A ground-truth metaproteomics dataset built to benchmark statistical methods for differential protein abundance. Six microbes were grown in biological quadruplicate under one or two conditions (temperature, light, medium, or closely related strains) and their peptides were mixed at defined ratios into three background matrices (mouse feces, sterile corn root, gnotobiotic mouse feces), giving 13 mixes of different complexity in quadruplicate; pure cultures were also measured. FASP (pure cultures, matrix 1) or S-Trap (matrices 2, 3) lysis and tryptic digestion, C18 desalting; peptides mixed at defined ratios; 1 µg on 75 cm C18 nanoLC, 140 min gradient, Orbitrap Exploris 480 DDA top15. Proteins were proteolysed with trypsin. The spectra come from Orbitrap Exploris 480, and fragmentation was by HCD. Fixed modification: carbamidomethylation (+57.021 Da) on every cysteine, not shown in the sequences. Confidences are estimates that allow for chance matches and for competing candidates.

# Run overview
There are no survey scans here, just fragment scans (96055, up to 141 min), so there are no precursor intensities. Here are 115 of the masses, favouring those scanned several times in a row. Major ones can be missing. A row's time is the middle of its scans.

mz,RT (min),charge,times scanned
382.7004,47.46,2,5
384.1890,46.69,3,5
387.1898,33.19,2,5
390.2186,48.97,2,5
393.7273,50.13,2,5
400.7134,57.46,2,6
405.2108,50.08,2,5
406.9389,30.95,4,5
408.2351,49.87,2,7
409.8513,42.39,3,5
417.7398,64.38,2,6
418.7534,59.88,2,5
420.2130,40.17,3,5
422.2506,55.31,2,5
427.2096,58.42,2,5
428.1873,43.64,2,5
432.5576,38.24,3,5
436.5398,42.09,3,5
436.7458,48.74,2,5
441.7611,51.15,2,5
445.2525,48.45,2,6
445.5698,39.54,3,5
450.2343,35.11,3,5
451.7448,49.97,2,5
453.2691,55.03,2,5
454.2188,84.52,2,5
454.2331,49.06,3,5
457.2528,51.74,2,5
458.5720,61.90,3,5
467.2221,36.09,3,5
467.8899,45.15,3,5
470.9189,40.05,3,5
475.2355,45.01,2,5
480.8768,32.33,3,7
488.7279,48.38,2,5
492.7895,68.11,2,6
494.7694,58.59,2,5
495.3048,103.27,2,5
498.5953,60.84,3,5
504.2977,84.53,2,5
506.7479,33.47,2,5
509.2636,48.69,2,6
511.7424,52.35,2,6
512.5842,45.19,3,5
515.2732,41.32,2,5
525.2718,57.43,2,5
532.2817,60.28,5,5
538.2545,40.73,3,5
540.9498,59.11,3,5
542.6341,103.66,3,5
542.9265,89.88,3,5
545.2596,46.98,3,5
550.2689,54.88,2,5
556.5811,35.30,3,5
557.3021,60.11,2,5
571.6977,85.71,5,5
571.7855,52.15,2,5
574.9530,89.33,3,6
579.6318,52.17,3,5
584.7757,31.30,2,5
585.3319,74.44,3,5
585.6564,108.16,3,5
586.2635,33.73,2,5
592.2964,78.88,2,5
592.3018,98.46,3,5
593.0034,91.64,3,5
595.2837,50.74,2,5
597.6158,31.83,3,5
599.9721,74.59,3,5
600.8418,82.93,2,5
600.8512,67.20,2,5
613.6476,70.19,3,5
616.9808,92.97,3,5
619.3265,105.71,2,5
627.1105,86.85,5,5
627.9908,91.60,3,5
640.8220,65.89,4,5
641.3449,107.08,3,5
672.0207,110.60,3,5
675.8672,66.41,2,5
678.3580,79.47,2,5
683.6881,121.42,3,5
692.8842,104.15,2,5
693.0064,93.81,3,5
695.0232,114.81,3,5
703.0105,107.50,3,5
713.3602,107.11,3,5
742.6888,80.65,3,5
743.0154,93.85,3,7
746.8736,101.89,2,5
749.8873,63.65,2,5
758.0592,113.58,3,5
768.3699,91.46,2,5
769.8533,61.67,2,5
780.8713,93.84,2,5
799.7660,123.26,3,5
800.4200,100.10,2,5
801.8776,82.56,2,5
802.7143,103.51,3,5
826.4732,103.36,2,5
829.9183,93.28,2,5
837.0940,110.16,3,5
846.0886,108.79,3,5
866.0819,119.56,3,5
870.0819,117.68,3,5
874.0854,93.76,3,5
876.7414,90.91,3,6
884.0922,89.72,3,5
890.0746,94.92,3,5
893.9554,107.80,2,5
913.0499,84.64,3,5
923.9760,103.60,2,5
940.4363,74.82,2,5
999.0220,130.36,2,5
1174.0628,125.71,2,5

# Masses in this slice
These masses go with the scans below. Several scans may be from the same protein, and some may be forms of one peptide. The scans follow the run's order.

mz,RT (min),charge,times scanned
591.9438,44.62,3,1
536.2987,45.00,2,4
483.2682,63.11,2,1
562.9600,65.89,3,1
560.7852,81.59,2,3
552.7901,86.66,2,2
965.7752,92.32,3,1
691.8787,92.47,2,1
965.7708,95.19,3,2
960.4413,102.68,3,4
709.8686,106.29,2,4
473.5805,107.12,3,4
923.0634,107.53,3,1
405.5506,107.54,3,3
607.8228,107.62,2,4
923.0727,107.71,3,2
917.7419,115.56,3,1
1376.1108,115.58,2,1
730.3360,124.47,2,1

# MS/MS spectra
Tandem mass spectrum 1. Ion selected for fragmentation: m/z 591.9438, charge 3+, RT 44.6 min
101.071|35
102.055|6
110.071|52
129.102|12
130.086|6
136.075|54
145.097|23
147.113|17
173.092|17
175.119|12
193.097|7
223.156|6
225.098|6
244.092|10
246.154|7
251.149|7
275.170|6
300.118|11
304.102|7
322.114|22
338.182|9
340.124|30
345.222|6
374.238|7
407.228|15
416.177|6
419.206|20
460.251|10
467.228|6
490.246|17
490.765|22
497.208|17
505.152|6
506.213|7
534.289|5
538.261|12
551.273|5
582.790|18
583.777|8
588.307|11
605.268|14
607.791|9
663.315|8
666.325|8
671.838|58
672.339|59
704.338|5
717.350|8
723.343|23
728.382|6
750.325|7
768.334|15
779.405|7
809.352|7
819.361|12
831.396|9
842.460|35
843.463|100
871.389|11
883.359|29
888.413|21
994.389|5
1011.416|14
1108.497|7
Top hit: HIDTAQGYGNEQDVAR
Conf.: very high
Annotated peaks:
mz,ion
136.075,imm. Y
110.071,imm. H
101.071,imm. Q
723.343,b7
888.413,y8
538.261,b5
175.119,y1
871.389,y8-NH3
588.307,y5
460.251,y4
338.182,a3
831.396,y7
666.325,b6
717.350,y6
246.154,y2
251.149,b2
1108.497,y10
223.156,a2
345.222,y3
467.228,b4
102.055,imm. E
Probably co-isolated: TAQDYDAPM(+15.99)R, 2+, precursor 592.26. Ions: b2 173.092, b4 416.177, y3 419.206, y4 490.246, y5 605.268, y6 768.334, y7 883.359, y8 1011.416

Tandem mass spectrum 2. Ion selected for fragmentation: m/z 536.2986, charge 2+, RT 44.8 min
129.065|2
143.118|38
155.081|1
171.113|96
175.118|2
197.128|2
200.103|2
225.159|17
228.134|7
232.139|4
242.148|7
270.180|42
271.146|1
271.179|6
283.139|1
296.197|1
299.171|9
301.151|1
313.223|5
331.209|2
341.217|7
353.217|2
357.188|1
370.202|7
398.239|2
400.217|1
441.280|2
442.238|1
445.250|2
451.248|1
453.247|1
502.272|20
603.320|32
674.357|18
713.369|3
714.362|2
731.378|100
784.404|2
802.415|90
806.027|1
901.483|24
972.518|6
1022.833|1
Top hit: VAVAGATGNVGR
Conf.: very high
Annotated peaks:
mz,ion
731.378,y8
171.113,b2
802.415,y9
270.180,b3
143.118,a2
603.320,y6
901.483,y10
502.272,y5
674.357,y7
299.171,int. AVAG
228.134,int. VAG
341.217,b4
242.148,int. AVA
972.518,y11
313.223,a4
232.139,y2
713.369,y8-H2O
784.404,y9-H2O
398.239,b5
445.250,y4
200.103,int. AGA
175.118,y1
129.065,int. AG
331.209,y3
442.238,y10-H2O++
451.248,y10++
301.151,int. AGAT
357.188,y8-H2O++

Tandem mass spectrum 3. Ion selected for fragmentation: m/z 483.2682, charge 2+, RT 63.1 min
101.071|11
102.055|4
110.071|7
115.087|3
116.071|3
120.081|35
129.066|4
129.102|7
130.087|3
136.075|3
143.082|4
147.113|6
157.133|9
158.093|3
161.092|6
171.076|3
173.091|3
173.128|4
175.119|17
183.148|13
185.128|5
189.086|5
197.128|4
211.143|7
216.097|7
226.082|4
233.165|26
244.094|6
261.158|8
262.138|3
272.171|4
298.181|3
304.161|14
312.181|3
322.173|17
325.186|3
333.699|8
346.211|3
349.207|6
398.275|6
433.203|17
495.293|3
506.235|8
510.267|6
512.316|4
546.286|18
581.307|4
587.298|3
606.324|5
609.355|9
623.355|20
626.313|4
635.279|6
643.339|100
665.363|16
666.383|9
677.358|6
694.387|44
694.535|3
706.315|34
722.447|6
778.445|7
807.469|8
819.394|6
Top hit: NEIFITTK
Conf.: low
Annotated peaks:
mz,ion
120.081,imm. F
609.355,y5
129.102,y1-H2O
216.097,a2
244.094,b2
349.207,y3
722.447,y6
147.113,y1
102.055,imm. E
226.082,b2-H2O
130.087,y1-NH3

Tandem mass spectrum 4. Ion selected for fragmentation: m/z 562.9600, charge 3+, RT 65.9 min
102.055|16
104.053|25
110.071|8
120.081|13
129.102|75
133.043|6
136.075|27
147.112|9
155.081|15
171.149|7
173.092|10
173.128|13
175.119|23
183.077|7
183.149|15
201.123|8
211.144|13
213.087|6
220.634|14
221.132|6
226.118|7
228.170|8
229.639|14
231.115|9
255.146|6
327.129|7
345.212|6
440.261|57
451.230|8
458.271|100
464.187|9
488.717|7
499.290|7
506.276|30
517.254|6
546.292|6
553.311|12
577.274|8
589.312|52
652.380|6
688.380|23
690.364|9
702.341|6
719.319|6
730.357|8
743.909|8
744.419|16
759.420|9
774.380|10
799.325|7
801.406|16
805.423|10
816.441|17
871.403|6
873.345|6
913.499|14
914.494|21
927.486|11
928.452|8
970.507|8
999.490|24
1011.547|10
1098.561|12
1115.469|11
Top hit: VKPDNYGPGAVMPSVR
Conf.: very high
Annotated peaks:
mz,ion
458.271,y4
440.261,y4-H2O
589.312,y5
136.075,imm. Y
104.053,imm. M
999.490,b10
175.119,y1
688.380,y6
816.441,y8
155.081,int. GP
220.634,y4-H2O++
229.639,y4++
913.499,y9
211.144,b2-NH3
1098.561,b11
774.380,b7
759.420,y7
231.115,int. VM
970.507,y10
928.452,b9
730.357,y14++
228.170,b2
226.118,int. PGA
327.129,int. PDN
213.087,int. PD

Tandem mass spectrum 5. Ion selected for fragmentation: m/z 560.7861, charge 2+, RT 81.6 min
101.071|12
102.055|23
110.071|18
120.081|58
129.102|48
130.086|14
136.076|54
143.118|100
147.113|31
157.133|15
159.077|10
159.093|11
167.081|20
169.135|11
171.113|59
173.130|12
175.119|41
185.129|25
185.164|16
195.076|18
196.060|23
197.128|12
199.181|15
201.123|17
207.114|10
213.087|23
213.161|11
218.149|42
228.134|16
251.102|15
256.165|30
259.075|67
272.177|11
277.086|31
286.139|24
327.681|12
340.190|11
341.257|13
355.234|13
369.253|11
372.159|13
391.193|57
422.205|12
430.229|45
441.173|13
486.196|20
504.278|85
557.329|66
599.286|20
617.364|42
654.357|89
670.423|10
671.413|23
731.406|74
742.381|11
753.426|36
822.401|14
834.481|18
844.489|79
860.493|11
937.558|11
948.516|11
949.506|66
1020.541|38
Top hit: EM(+15.99)LNILSER
Conf.: very high
Annotated peaks:
mz,ion
504.278,y4
844.489,y7
731.406,y6
259.075,b2-H2O
391.193,y3
617.364,y5
175.119,y1
277.086,b2
102.055,a1
213.087,b2-CH4SO
599.286,b5-H2O
372.159,b3-H2O
Probably co-isolated: LAAIVPPDVAR, 2+, precursor 561.34. Ions: b2 185.129, b3 256.165, b4 369.253, y6 654.357, y7 753.426

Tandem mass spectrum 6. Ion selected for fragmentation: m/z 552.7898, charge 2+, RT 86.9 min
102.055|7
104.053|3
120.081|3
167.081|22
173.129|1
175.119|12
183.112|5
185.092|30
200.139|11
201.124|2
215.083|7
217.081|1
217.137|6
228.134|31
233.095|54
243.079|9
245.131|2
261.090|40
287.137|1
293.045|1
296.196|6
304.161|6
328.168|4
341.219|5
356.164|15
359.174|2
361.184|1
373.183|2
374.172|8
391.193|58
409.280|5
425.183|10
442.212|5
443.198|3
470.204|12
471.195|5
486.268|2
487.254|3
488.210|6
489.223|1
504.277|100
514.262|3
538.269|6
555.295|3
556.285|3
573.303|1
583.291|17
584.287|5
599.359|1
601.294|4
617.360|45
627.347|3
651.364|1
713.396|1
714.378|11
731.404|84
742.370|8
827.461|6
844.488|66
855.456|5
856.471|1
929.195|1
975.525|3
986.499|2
Compared with scan 5, the neutral mass is about 15.99 Da lighter. The peaks in common include that scan's y1, y3, y4, y5, y6 and y7. Shifted by that mass: scan 5's b2 to 261.090.
Top hit: EMLNILSER
Conf.: very high
Annotated peaks:
mz,ion
504.277,y4
731.404,y6
844.488,y7
391.193,y3
233.095,a2
617.360,y5
261.090,b2
228.134,int. LN
583.291,b5-H2O
356.164,b3-H2O
470.204,b4-H2O
175.119,y1
200.139,int. LN-CO
714.378,b6
243.079,b2-H2O
374.172,b3
102.055,a1
304.161,y2
827.461,y7-NH3
488.210,b4
217.137,int. ML-CO
471.195,b4-NH3
341.219,int. LNI
183.112,int. LS-H2O
601.294,b5
975.525,y8
104.053,imm. M
487.254,y4-NH3
359.174,int. MLN
201.124,int. LS
373.183,y3-H2O
486.268,y4-H2O
245.131,int. ML
217.081,int. SE
713.396,y6-H2O
287.137,y2-NH3
173.129,int. LS-CO
573.303,a5

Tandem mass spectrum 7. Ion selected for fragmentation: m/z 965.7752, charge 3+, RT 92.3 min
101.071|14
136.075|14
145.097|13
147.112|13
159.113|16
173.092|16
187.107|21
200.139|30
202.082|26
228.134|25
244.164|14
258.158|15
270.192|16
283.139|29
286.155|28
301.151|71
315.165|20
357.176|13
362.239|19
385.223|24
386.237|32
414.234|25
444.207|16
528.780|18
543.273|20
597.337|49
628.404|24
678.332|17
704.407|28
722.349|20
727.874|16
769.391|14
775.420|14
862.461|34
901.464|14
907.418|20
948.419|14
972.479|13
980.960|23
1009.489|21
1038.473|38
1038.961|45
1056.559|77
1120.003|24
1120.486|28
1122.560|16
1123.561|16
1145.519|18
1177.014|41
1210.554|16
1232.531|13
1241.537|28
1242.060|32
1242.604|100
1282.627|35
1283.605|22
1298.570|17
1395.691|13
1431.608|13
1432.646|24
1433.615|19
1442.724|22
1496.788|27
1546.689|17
Top hit: VSNLENYDFSDTDICLM(+15.99)SAGGEVSKK
Conf.: very high
Annotated peaks:
mz,ion
301.151,b3
1177.014,y21++
1038.473,y19++
1282.627,y12
862.461,y9
386.237,a4
283.139,b3-H2O
1241.537,y22++
414.234,b4
1120.003,y20++
980.960,y18++
1009.489,y10
187.107,b2
543.273,b5
907.418,y17++
315.165,int. SNL
362.239,y3
444.207,int. SNLE
159.113,a2
775.420,y8
136.075,imm. Y
147.112,y1
1232.531,y22-H2O++
1395.691,y13
357.176,int. NLE

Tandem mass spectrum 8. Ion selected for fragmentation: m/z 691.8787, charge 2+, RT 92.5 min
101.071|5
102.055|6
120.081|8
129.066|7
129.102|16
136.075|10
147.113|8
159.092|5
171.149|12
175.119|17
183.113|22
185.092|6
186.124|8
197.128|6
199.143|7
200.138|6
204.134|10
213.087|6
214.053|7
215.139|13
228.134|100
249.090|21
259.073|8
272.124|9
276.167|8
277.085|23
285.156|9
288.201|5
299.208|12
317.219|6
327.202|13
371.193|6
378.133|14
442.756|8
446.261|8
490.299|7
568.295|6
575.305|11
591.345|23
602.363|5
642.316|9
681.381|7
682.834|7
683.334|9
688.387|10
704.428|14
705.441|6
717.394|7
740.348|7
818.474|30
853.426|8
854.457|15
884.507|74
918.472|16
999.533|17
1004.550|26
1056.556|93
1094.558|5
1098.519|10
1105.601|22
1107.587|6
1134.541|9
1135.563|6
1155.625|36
Top hit: GAVVGDPVLEEIGK
Conf.: very high
Annotated peaks:
mz,ion
228.134,b3
1056.556,y10
884.507,y8
1155.625,y11
999.533,y9
129.102,y1-H2O
327.202,b4
299.208,y3-H2O
171.149,int. VV-CO
575.305,y5
688.387,y6
204.134,y2
272.124,int. VGD
186.124,y2-H2O
446.261,y4
442.756,y8++
147.113,y1
129.066,b2
199.143,int. VV
681.381,int. PVLEEI
102.055,imm. E
317.219,y3
185.092,int. DP-CO
568.295,int. PVLEE
200.138,a3
371.193,int. VVGD
213.087,int. DP
197.128,int. PV
101.071,a2
Probably co-isolated: M(+15.99)ETWNLTTLTR, 2+, precursor 691.34. Ions: y1 175.119, y2 276.167, b2 277.085, b3 378.133, y4 490.299, y5 591.345, y6 704.428, y7 818.474, y8 1004.550, y9 1105.601

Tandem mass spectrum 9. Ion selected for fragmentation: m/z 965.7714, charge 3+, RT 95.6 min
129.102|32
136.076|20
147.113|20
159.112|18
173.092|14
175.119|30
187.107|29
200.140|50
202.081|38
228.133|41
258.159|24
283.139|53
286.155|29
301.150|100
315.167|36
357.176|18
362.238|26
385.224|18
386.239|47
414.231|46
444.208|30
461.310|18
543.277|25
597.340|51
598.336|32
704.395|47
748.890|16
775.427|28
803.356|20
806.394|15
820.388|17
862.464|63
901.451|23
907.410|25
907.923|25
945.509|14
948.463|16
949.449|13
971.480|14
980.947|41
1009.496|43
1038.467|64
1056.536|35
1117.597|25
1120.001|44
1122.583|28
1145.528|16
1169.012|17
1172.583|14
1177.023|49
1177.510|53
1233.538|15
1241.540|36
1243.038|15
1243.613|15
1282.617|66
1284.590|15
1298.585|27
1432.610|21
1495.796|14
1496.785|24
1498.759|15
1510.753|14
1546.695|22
The same precursor as scan 7, but 3 min later. Shared peaks include scan 7's y10, y12, y17++, y18++, y19++, y20++, y21++ and y22++.
Top hit: VSNLENYDFSDTDICLM(+15.99)SAGGEVSKK
Conf.: very high
Annotated peaks:
mz,ion
301.150,b3
1282.617,y12
1038.467,y19++
862.464,y9
283.139,b3-H2O
200.140,int. NL-CO
1177.023,y21++
704.395,y7
386.239,a4
414.231,b4
1120.001,y20++
1009.496,y10
980.947,y18++
228.133,int. NL
202.081,int. SN
1241.540,y22++
315.167,int. SNL
129.102,y1-H2O
444.208,int. SNLE
187.107,b2
775.427,y8
1122.583,y11
362.238,y3
543.277,b5
907.410,y17++
136.076,imm. Y
147.113,y1
803.356,b7-NH3
461.310,y4
357.176,int. NLE
159.112,a2
820.388,b7
806.394,y15++

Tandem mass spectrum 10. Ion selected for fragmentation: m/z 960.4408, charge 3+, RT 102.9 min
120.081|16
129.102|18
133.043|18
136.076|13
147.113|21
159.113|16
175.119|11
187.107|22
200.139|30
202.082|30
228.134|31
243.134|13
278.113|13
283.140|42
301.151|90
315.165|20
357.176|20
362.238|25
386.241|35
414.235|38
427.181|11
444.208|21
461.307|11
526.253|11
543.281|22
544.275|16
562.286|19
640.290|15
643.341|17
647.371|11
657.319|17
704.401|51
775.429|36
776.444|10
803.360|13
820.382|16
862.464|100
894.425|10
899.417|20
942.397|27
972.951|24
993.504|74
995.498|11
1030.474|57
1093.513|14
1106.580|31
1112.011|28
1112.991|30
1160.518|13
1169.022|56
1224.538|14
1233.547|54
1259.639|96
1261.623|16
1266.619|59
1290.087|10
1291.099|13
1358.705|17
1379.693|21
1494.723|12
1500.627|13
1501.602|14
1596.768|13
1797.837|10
Compared with scan 9, this peptide measures about 15.99 Da lighter. Recurring here: scan 9's b5, b7, y1, y3, y4, y7, y8 and y9. Shifted by that mass, divided by the ion's charge: scan 9's y10 to 993.504, y11 to 1106.580, y12 to 1266.619, y17++ to 899.417, y18++ to 972.951.
Top hit: VSNLENYDFSDTDICLMSAGGEVSKK
Conf.: very high
Annotated peaks:
mz,ion
862.464,y9
301.151,b3
993.504,y10
1266.619,y12
1030.474,y19++
1169.022,y21++
1233.547,y22++
704.401,y7
283.140,b3-H2O
414.235,b4
775.429,y8
386.241,a4
1106.580,y11
228.134,int. NL
202.082,int. SN
200.139,int. NL-CO
1112.011,y20++
362.238,y3
972.951,y18++
543.281,b5
187.107,b2
444.208,int. SNLE
1379.693,y13
147.113,y1
899.417,y17++
357.176,int. NLE
315.165,int. SNL
129.102,y1-H2O
133.043,imm. C(cam)
657.319,b6
820.382,b7
159.113,a2
120.081,imm. F
640.290,b6-NH3
1224.538,y22-H2O++
1160.518,y21-NH3++
1500.627,b13
243.134,int. LE
803.360,b7-NH3
136.076,imm. Y
278.113,int. NY
1494.723,y14
461.307,y4
647.371,y6
526.253,b5-NH3
1290.087,y23++
1797.837,y17

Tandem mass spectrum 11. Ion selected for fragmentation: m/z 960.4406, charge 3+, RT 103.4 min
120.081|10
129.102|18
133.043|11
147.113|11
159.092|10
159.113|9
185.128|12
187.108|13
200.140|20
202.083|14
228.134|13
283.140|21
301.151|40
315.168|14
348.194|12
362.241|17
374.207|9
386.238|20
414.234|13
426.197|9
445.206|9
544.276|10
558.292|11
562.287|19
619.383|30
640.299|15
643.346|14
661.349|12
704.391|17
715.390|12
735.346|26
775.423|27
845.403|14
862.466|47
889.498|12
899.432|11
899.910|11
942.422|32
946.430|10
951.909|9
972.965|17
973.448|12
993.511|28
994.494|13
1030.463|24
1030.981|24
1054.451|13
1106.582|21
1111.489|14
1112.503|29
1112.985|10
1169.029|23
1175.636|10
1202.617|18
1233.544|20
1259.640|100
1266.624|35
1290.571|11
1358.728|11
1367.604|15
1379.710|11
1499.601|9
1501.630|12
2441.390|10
Same precursor as scan 10 and at about the same time. Shared peaks include that scan's y11, y12, y13, y17++, y18++, y19++, y21++ and y22++.
Top hit: VSNLENYDFSDTDICLMSAGGEVSKK
Conf.: very high
Annotated peaks:
mz,ion
862.466,y9
301.151,b3
1266.624,y12
993.511,y10
775.423,y8
1030.463,y19++
1169.029,y21++
1106.582,y11
283.140,b3-H2O
386.238,a4
1233.544,y22++
129.102,y1-H2O
362.241,y3
704.391,y7
972.965,y18++
640.299,b6-NH3
315.168,int. SNL
414.234,b4
187.108,b2
133.043,imm. C(cam)
147.113,y1
1379.710,y13
899.432,y17++
120.081,imm. F
159.113,a2

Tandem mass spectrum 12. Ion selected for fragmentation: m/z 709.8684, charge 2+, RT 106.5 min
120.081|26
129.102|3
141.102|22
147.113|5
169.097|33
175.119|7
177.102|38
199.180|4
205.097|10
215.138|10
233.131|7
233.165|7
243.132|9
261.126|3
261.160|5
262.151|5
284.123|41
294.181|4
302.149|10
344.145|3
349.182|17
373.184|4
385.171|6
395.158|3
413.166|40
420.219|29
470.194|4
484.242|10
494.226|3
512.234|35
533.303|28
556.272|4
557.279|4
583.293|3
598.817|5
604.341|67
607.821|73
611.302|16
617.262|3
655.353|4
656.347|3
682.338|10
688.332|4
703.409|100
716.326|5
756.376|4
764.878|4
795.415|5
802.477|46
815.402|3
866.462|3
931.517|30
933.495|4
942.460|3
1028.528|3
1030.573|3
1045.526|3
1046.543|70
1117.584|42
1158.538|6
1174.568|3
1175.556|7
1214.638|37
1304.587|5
Top hit: GFPADEVVALASSR
Conf.: very high
Annotated peaks:
mz,ion
703.409,y7
607.821,y12++
1046.543,y10
604.341,y6
802.477,y8
1117.584,y11
284.123,int. PAD
413.166,int. PADE
177.102,a2
1214.638,y12
512.234,int. PADEV
169.097,int. PA
931.517,y9
420.219,y4
533.303,y5
120.081,imm. F
141.102,int. PA-CO
349.182,y3
611.302,int. PADEVV
205.097,b2
302.149,b3
175.119,y1
262.151,y2
598.817,y12-H2O++
716.326,b7
688.332,a7
373.184,b4
617.262,b6
344.145,int. DEV
1028.528,y10-H2O

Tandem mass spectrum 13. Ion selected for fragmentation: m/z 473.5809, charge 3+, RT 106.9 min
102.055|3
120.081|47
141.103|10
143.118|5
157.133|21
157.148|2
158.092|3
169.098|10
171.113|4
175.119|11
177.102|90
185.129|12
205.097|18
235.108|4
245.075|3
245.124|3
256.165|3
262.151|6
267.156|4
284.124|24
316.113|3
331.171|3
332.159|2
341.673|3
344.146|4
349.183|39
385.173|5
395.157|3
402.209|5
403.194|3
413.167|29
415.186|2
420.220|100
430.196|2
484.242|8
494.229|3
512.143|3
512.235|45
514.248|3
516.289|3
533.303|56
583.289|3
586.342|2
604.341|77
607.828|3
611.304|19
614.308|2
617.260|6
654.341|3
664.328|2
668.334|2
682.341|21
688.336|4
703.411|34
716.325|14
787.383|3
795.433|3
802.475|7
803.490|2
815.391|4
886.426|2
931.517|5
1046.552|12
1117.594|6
The same neutral mass as scan 12, at another charge and at about the same time. Recurring here: scan 12's y5, y6, y7, y8, y9, y10, y11 and y12++.
Top hit: GFPADEVVALASSR
Conf.: very high
Annotated peaks:
mz,ion
420.220,y4
177.102,a2
604.341,y6
533.303,y5
120.081,imm. F
512.235,int. PADEV
349.183,y3
703.411,y7
413.167,int. PADE
284.124,int. PAD
157.133,int. AL-CO
611.304,int. PADEVV
205.097,b2
716.325,b7
1046.552,y10
185.129,int. AL
175.119,y1
141.103,int. PA-CO
169.098,int. PA
802.475,y8
617.260,b6
1117.594,y11
262.151,y2
931.517,y9
402.209,y4-H2O
143.118,int. VA-CO
815.391,b8
267.156,y5++
171.113,int. VA
344.146,int. DEV
607.828,y12++
403.194,y4-NH3
316.113,int. ADE
245.124,y2-NH3
256.165,int. ALA
245.075,int. DE
158.092,y1-NH3
331.171,y3-H2O
102.055,imm. E
332.159,y3-NH3
886.426,b9

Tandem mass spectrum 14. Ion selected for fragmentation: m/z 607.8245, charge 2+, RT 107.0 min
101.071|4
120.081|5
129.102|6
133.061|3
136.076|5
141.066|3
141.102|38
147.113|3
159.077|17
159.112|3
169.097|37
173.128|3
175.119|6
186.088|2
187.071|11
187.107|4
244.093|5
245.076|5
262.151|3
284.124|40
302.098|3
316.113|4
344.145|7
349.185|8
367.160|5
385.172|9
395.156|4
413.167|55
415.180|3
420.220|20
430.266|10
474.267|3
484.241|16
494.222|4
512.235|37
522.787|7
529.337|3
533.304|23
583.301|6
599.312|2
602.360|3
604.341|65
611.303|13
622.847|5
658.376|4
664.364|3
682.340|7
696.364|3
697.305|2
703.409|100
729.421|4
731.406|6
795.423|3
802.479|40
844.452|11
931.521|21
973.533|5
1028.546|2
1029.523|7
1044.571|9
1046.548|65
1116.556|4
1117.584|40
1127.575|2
Against scan 13, the neutral mass is about 204.09 Da lighter. Recurring here: scan 13's y4, y5, y6, y7, y8, y9, y10 and y11. Shifted by that mass: that scan's b6 to 413.167 (b4 here), b7 to 512.235 (b5 here), b8 to 611.303 (b6 here), b9 to 682.340 (b7 here).
Top hit: PADEVVALASSR
Conf.: very high
Annotated peaks:
mz,ion
703.409,y7
1046.548,y10
604.341,y6
413.167,b4
284.124,b3
1117.584,y11
802.479,y8
141.102,a2
169.097,b2
512.235,b5
533.304,y5
931.521,y9
420.220,y4
159.077,int. AS
484.241,a5
611.303,b6
187.071,int. AD
385.172,a4
349.185,y3
344.145,int. DEV
1029.523,y10-NH3
682.340,b7
175.119,y1
245.076,int. DE
494.222,b5-H2O
316.113,int. ADE
395.156,b4-H2O
415.180,int. ADEV
141.066,int. AS-H2O
262.151,y2
795.423,b8
1028.546,y10-H2O
599.312,precursor-NH3++

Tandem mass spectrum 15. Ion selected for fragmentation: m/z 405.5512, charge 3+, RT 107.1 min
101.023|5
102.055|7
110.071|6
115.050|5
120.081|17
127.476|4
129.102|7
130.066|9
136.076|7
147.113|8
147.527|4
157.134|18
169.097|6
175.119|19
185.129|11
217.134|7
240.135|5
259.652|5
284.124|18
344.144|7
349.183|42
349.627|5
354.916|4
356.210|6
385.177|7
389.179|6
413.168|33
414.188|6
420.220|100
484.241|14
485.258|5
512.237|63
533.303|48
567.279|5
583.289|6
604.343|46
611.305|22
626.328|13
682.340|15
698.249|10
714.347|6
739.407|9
The same neutral mass as scan 14, in a different charge state and at about the same time. Recurring here: scan 14's b5, b6, b7, y1, y3, y4, y5 and y6.
Top hit: PADEVVALASSR
Conf.: very high
Annotated peaks:
mz,ion
420.220,y4
512.237,b5
533.303,y5
604.343,y6
349.183,y3
413.168,b4
611.305,b6
175.119,y1
284.124,b3
157.134,int. AL-CO
682.340,b7
484.241,a5
185.129,int. AL
344.144,int. DEV
102.055,imm. E
169.097,b2

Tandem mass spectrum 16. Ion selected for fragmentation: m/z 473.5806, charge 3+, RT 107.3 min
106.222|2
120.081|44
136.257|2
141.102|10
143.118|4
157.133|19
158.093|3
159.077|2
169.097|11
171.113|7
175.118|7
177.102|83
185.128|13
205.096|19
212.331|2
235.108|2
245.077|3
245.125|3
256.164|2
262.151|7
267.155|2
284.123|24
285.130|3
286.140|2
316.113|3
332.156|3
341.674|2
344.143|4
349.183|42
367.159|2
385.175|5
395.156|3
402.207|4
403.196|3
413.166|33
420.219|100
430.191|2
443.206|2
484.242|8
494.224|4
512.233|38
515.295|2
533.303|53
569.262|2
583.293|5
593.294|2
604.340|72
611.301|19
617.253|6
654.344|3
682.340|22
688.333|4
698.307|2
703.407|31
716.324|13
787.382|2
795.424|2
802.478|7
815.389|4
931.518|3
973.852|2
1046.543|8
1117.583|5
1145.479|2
The same precursor as scan 13 and at about the same time. Shared peaks include that scan's y5, y5++, y6, y7, y8, y9, y10 and y11.
Top hit: GFPADEVVALASSR
Conf.: very high
Annotated peaks:
mz,ion
420.219,y4
177.102,a2
604.340,y6
533.303,y5
120.081,imm. F
349.183,y3
512.233,int. PADEV
413.166,int. PADE
703.407,y7
284.123,int. PAD
205.096,b2
611.301,int. PADEVV
157.133,int. AL-CO
716.324,b7
185.128,int. AL
169.097,int. PA
141.102,int. PA-CO
1046.543,y10
175.118,y1
802.478,y8
262.151,y2
171.113,int. VA
617.253,b6
1117.583,y11
688.333,a7
815.389,b8
143.118,int. VA-CO
402.207,y4-H2O
344.143,int. DEV
245.125,y2-NH3
245.077,int. DE
403.196,y4-NH3
332.156,y3-NH3
931.518,y9
158.093,y1-NH3
316.113,int. ADE
698.307,b7-H2O
267.155,y5++
256.164,int. ALA
515.295,y5-H2O
159.077,int. AS

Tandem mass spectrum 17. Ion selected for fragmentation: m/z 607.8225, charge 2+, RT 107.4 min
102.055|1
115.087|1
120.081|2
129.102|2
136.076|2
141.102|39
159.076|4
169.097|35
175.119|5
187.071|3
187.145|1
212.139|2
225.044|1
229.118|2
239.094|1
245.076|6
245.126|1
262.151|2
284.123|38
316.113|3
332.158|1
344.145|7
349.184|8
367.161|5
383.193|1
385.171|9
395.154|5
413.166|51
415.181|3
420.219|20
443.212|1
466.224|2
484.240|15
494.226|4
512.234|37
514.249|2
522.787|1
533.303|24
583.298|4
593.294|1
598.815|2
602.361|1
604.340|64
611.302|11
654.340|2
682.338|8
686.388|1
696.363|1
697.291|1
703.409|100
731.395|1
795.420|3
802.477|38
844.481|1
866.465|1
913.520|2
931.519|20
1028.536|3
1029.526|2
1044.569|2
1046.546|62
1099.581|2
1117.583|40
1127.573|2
Same neutral mass as scan 15, at another charge and at about the same time. Recurring here: scan 15's b5, b6, b7, y1, y3, y4, y5 and y6.
Top hit: PADEVVALASSR
Conf.: very high
Annotated peaks:
mz,ion
703.409,y7
604.340,y6
1046.546,y10
413.166,b4
1117.583,y11
141.102,a2
802.477,y8
284.123,b3
512.234,b5
169.097,b2
533.303,y5
420.219,y4
931.519,y9
484.240,a5
611.302,b6
385.171,a4
349.184,y3
682.338,b7
344.145,int. DEV
245.076,int. DE
395.154,b4-H2O
175.119,y1
494.226,b5-H2O
159.076,int. AS
316.113,int. ADE
187.071,int. AD
415.181,int. ADEV
1028.536,y10-H2O
795.420,b8
262.151,y2
598.815,precursor-H2O++
1099.581,y11-H2O
1029.526,y10-NH3
654.340,a7
229.118,int. EV
686.388,y7-NH3
332.158,y3-NH3
443.212,int. DEVV
866.465,b9
593.294,b6-H2O
102.055,imm. E
245.126,y2-NH3

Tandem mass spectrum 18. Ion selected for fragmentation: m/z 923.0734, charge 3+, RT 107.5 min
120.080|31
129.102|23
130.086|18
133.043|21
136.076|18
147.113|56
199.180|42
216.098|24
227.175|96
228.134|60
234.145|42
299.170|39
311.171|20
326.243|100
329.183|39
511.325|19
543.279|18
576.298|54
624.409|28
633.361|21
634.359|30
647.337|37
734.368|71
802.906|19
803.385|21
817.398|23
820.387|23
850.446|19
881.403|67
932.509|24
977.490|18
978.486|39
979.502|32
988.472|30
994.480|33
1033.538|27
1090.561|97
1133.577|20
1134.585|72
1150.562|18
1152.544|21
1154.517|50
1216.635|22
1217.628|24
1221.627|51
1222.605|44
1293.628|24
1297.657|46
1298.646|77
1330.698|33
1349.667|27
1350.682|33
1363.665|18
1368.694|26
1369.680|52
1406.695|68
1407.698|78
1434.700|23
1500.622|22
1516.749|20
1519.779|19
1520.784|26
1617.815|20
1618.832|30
Relative to scan 9, the neutral mass is about 128.09 Da lighter. Recurring here: scan 9's b5, b7 and y1. Moved by the same mass: that scan's y3 to 234.145 (y2 here), y7 to 576.298 (y6 here), y8 to 647.337 (y7 here), y9 to 734.368 (y8 here), y10 to 881.403 (y9 here).
Top hit: VSNLENYDFSDTDICLM(+15.99)SAGGEVSK
Conf.: high
Annotated peaks:
mz,ion
734.368,y8
881.403,y9
147.113,y1
576.298,y6
1154.517,y11
234.145,y2
647.337,y7
994.480,y10
120.080,imm. F
216.098,int. SAG
129.102,y1-H2O
820.387,b7
1500.622,b13
133.043,imm. C(cam)
130.086,y1-NH3
136.076,imm. Y
543.279,b5
Probably co-isolated: INTFAYGVENTPEFLK, 2+, precursor 921.97. Ions: b2 228.134, b3 329.183, y5 633.361, y8 977.490, y10 1133.577

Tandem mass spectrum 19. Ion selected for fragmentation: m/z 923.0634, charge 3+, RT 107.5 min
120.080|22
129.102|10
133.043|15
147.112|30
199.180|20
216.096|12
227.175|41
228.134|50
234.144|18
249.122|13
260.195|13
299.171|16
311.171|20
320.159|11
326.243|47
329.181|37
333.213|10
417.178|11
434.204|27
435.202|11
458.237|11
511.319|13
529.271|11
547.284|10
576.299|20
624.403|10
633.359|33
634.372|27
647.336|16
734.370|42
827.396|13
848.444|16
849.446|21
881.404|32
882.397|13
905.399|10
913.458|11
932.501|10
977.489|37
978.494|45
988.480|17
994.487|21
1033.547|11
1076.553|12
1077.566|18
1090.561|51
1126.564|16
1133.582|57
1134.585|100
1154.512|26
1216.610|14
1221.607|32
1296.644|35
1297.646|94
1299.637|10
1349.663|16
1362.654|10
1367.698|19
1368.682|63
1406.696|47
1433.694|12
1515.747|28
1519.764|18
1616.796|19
The same precursor as scan 18 and at about the same time. The peaks in common include scan 18's y1, y2, y6, y7, y8, y9, y10 and y11.
Top hit: VSNLENYDFSDTDICLM(+15.99)SAGGEVSK
Conf.: high
Annotated peaks:
mz,ion
734.370,y8
881.404,y9
147.112,y1
1154.512,y11
120.080,imm. F
994.487,y10
576.299,y6
234.144,y2
647.336,y7
133.043,imm. C(cam)
129.102,y1-H2O
333.213,y3
Probably co-isolated: INTFAYGVENTPEFLK, 2+, precursor 921.97. Ions: b2 228.134, y2 260.195, b3 329.181, b5 547.284, y5 633.359, y8 977.489, y10 1133.582, y11 1296.644

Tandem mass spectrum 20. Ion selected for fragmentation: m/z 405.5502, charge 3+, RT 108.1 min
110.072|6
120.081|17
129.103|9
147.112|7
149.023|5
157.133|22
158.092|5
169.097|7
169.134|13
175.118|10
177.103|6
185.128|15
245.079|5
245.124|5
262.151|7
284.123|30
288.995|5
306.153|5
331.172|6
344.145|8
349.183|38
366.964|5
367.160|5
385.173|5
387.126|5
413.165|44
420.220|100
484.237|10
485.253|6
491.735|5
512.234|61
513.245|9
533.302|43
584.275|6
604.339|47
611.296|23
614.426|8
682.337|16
Same neutral mass as scan 17, at another charge. The peaks in common include scan 17's b6, b7, y1, y2, y3, y4, y5 and y6.
Top hit: PADEVVALASSR
Conf.: very high
Annotated peaks:
mz,ion
420.220,y4
512.234,b5
604.339,y6
413.165,b4
533.302,y5
349.183,y3
284.123,b3
611.296,b6
157.133,int. AL-CO
682.337,b7
185.128,int. AL
175.118,y1
484.237,a5
344.145,int. DEV
169.097,b2
262.151,y2
331.172,y3-H2O
158.092,y1-NH3
385.173,a4
245.124,y2-NH3

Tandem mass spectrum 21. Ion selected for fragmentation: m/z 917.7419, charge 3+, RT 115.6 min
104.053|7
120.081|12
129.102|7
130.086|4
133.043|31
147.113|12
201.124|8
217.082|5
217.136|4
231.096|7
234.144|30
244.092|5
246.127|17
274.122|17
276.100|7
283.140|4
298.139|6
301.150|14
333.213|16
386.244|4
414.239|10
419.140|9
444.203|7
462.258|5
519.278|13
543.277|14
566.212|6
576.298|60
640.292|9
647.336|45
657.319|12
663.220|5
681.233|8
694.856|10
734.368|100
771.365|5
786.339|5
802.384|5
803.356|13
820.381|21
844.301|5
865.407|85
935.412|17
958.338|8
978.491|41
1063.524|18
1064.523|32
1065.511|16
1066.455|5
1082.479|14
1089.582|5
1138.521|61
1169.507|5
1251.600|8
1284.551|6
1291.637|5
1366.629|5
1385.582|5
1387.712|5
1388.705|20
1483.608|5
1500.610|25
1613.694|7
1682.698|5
Against scan 19, the neutral mass is about 15.96 Da lighter. Shared peaks include scan 19's y1, y2, y3, y6, y7 and y8.
Top hit: VSNLENYDFSDTDICLMSAGGEVSK
Conf.: very high
Annotated peaks:
mz,ion
734.368,y8
865.407,y9
1138.521,y11
576.298,y6
647.336,y7
978.491,y10
133.043,imm. C(cam)
234.144,y2
1500.610,b13
820.381,b7
246.127,int. IC-CO
274.122,int. IC
935.412,b8
333.213,y3
543.277,b5
1082.479,b9
301.150,b3
803.356,b7-NH3
519.278,y5
147.113,y1
120.081,imm. F
657.319,b6
414.239,b4
640.292,b6-NH3
419.140,int. SDTD
1251.600,y12
1613.694,b14
104.053,imm. M
129.102,y1-H2O
244.092,int. EN
217.082,int. DT
1366.629,y13
462.258,y4
1169.507,b10
1385.582,b12
283.140,b3-H2O
130.086,y1-NH3

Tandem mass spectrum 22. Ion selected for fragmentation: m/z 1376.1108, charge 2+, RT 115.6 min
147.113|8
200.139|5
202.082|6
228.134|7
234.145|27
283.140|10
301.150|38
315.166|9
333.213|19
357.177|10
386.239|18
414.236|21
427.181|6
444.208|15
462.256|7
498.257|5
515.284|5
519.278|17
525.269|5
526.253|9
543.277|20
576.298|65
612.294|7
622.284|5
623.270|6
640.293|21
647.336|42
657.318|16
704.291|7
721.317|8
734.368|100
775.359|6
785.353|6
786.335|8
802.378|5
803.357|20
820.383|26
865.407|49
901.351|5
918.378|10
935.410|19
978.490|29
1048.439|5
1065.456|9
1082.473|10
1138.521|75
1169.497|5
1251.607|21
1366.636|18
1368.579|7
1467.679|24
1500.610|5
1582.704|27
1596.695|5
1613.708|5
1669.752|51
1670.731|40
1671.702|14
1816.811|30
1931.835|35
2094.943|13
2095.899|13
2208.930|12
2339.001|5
Same neutral mass as scan 21, in a different charge state and at about the same time. Shared peaks include that scan's y6, y7, y8, y9, y10, y11, y12 and y13.
Top hit: VSNLENYDFSDTDICLMSAGGEVSK
Conf.: very high
Annotated peaks:
mz,ion
734.368,y8
1138.521,y11
576.298,y6
1669.752,y16
865.407,y9
647.336,y7
301.150,b3
1931.835,y18
1816.811,y17
978.490,y10
1582.704,y15
234.145,y2
820.383,b7
1467.679,y14
1251.607,y12
640.293,b6-NH3
414.236,b4
543.277,b5
803.357,b7-NH3
935.410,b8
333.213,y3
1366.636,y13
386.239,a4
519.278,y5
657.318,b6
444.208,int. SNLE
2208.930,y20
1082.473,b9
357.177,int. NLE
283.140,b3-H2O
918.378,b8-NH3
1065.456,b9-NH3
315.166,int. SNL
526.253,b5-NH3
147.113,y1
462.256,y4
228.134,int. NL
202.082,int. SN
515.284,a5
1500.610,b13
200.139,int. NL-CO
1613.708,b14
802.378,b7-H2O
525.269,b5-H2O

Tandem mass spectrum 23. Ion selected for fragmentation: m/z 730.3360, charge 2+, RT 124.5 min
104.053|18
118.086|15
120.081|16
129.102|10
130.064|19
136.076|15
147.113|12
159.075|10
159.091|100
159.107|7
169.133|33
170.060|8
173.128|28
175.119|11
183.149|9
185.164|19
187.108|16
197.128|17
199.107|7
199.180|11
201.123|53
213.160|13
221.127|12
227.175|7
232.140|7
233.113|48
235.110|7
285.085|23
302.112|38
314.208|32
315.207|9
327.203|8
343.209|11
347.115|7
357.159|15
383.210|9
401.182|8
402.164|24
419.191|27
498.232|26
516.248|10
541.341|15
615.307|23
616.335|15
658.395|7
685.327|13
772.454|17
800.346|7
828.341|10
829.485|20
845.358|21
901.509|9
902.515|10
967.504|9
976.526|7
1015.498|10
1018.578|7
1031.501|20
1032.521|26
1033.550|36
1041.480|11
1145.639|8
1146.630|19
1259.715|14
Top hit: LVNGDWCPVWDV
Conf.: very high
Annotated peaks:
mz,ion
159.091,imm. W
233.113,y2
419.191,y3
498.232,int. PVWD
615.307,y5
845.358,b7
185.164,a2
357.159,int. CPV
118.086,y1
685.327,b6
213.160,b2
1041.480,b9
828.341,b7-NH3
383.210,int. PVW
327.203,b3
401.182,y3-H2O

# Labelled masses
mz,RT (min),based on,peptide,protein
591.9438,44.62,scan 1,HIDTAQGYGNEQDVAR,Aldo-keto reductase/oxidase (Q1M4Z6)
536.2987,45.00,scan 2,VAVAGATGNVGR,asd
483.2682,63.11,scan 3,NEIFITTK (uncertain),"Aldo-keto reductase/oxidase (Q1M4Z6), if the peptide is right"
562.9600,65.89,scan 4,VKPDNYGPGAVMPSVR,Aldo-keto reductase/oxidase (Q1M4Z6)
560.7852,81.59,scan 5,EM(+15.99)LNILSER,asd
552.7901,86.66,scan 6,EMLNILSER,asd
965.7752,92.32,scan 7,VSNLENYDFSDTDICLM(+15.99)SAGGEVSKK,asd
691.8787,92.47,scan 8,GAVVGDPVLEEIGK,Aldo-keto reductase/oxidase (Q1M4Z6)
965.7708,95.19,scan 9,VSNLENYDFSDTDICLM(+15.99)SAGGEVSKK,asd
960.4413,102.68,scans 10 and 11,VSNLENYDFSDTDICLMSAGGEVSKK,asd
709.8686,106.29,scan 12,GFPADEVVALASSR,asd
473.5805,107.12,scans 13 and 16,GFPADEVVALASSR,asd
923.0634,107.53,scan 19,VSNLENYDFSDTDICLM(+15.99)SAGGEVSK,asd
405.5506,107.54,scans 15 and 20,PADEVVALASSR,asd
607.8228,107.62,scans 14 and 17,PADEVVALASSR,asd
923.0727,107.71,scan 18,VSNLENYDFSDTDICLM(+15.99)SAGGEVSK,asd
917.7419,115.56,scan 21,VSNLENYDFSDTDICLMSAGGEVSK,asd
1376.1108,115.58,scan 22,VSNLENYDFSDTDICLMSAGGEVSK,asd
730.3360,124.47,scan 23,LVNGDWCPVWDV,Aldo-keto reductase/oxidase (Q1M4Z6)

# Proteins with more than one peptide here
- Scans 1, 4, 8 and 23: 4 peptides of Aldo-keto reductase/oxidase (pRL120107, Q1M4Z6, Rhizobium johnstonii). These scans cover residues 39-54, 72-87, 191-204 and 263-274 of its 274 residues. Scan 3 may belong here too.
- Scans 2, 5, 6, 7, 9, 10, 11, 12, 13, 14, 15, 16, 17, 18, 19, 20, 21 and 22: 6 peptides of Aspartate-semialdehyde dehydrogenase (asd, Q1MA42, Rhizobium johnstonii). These scans cover residues 5-39 and 54-79 of its 344 residues.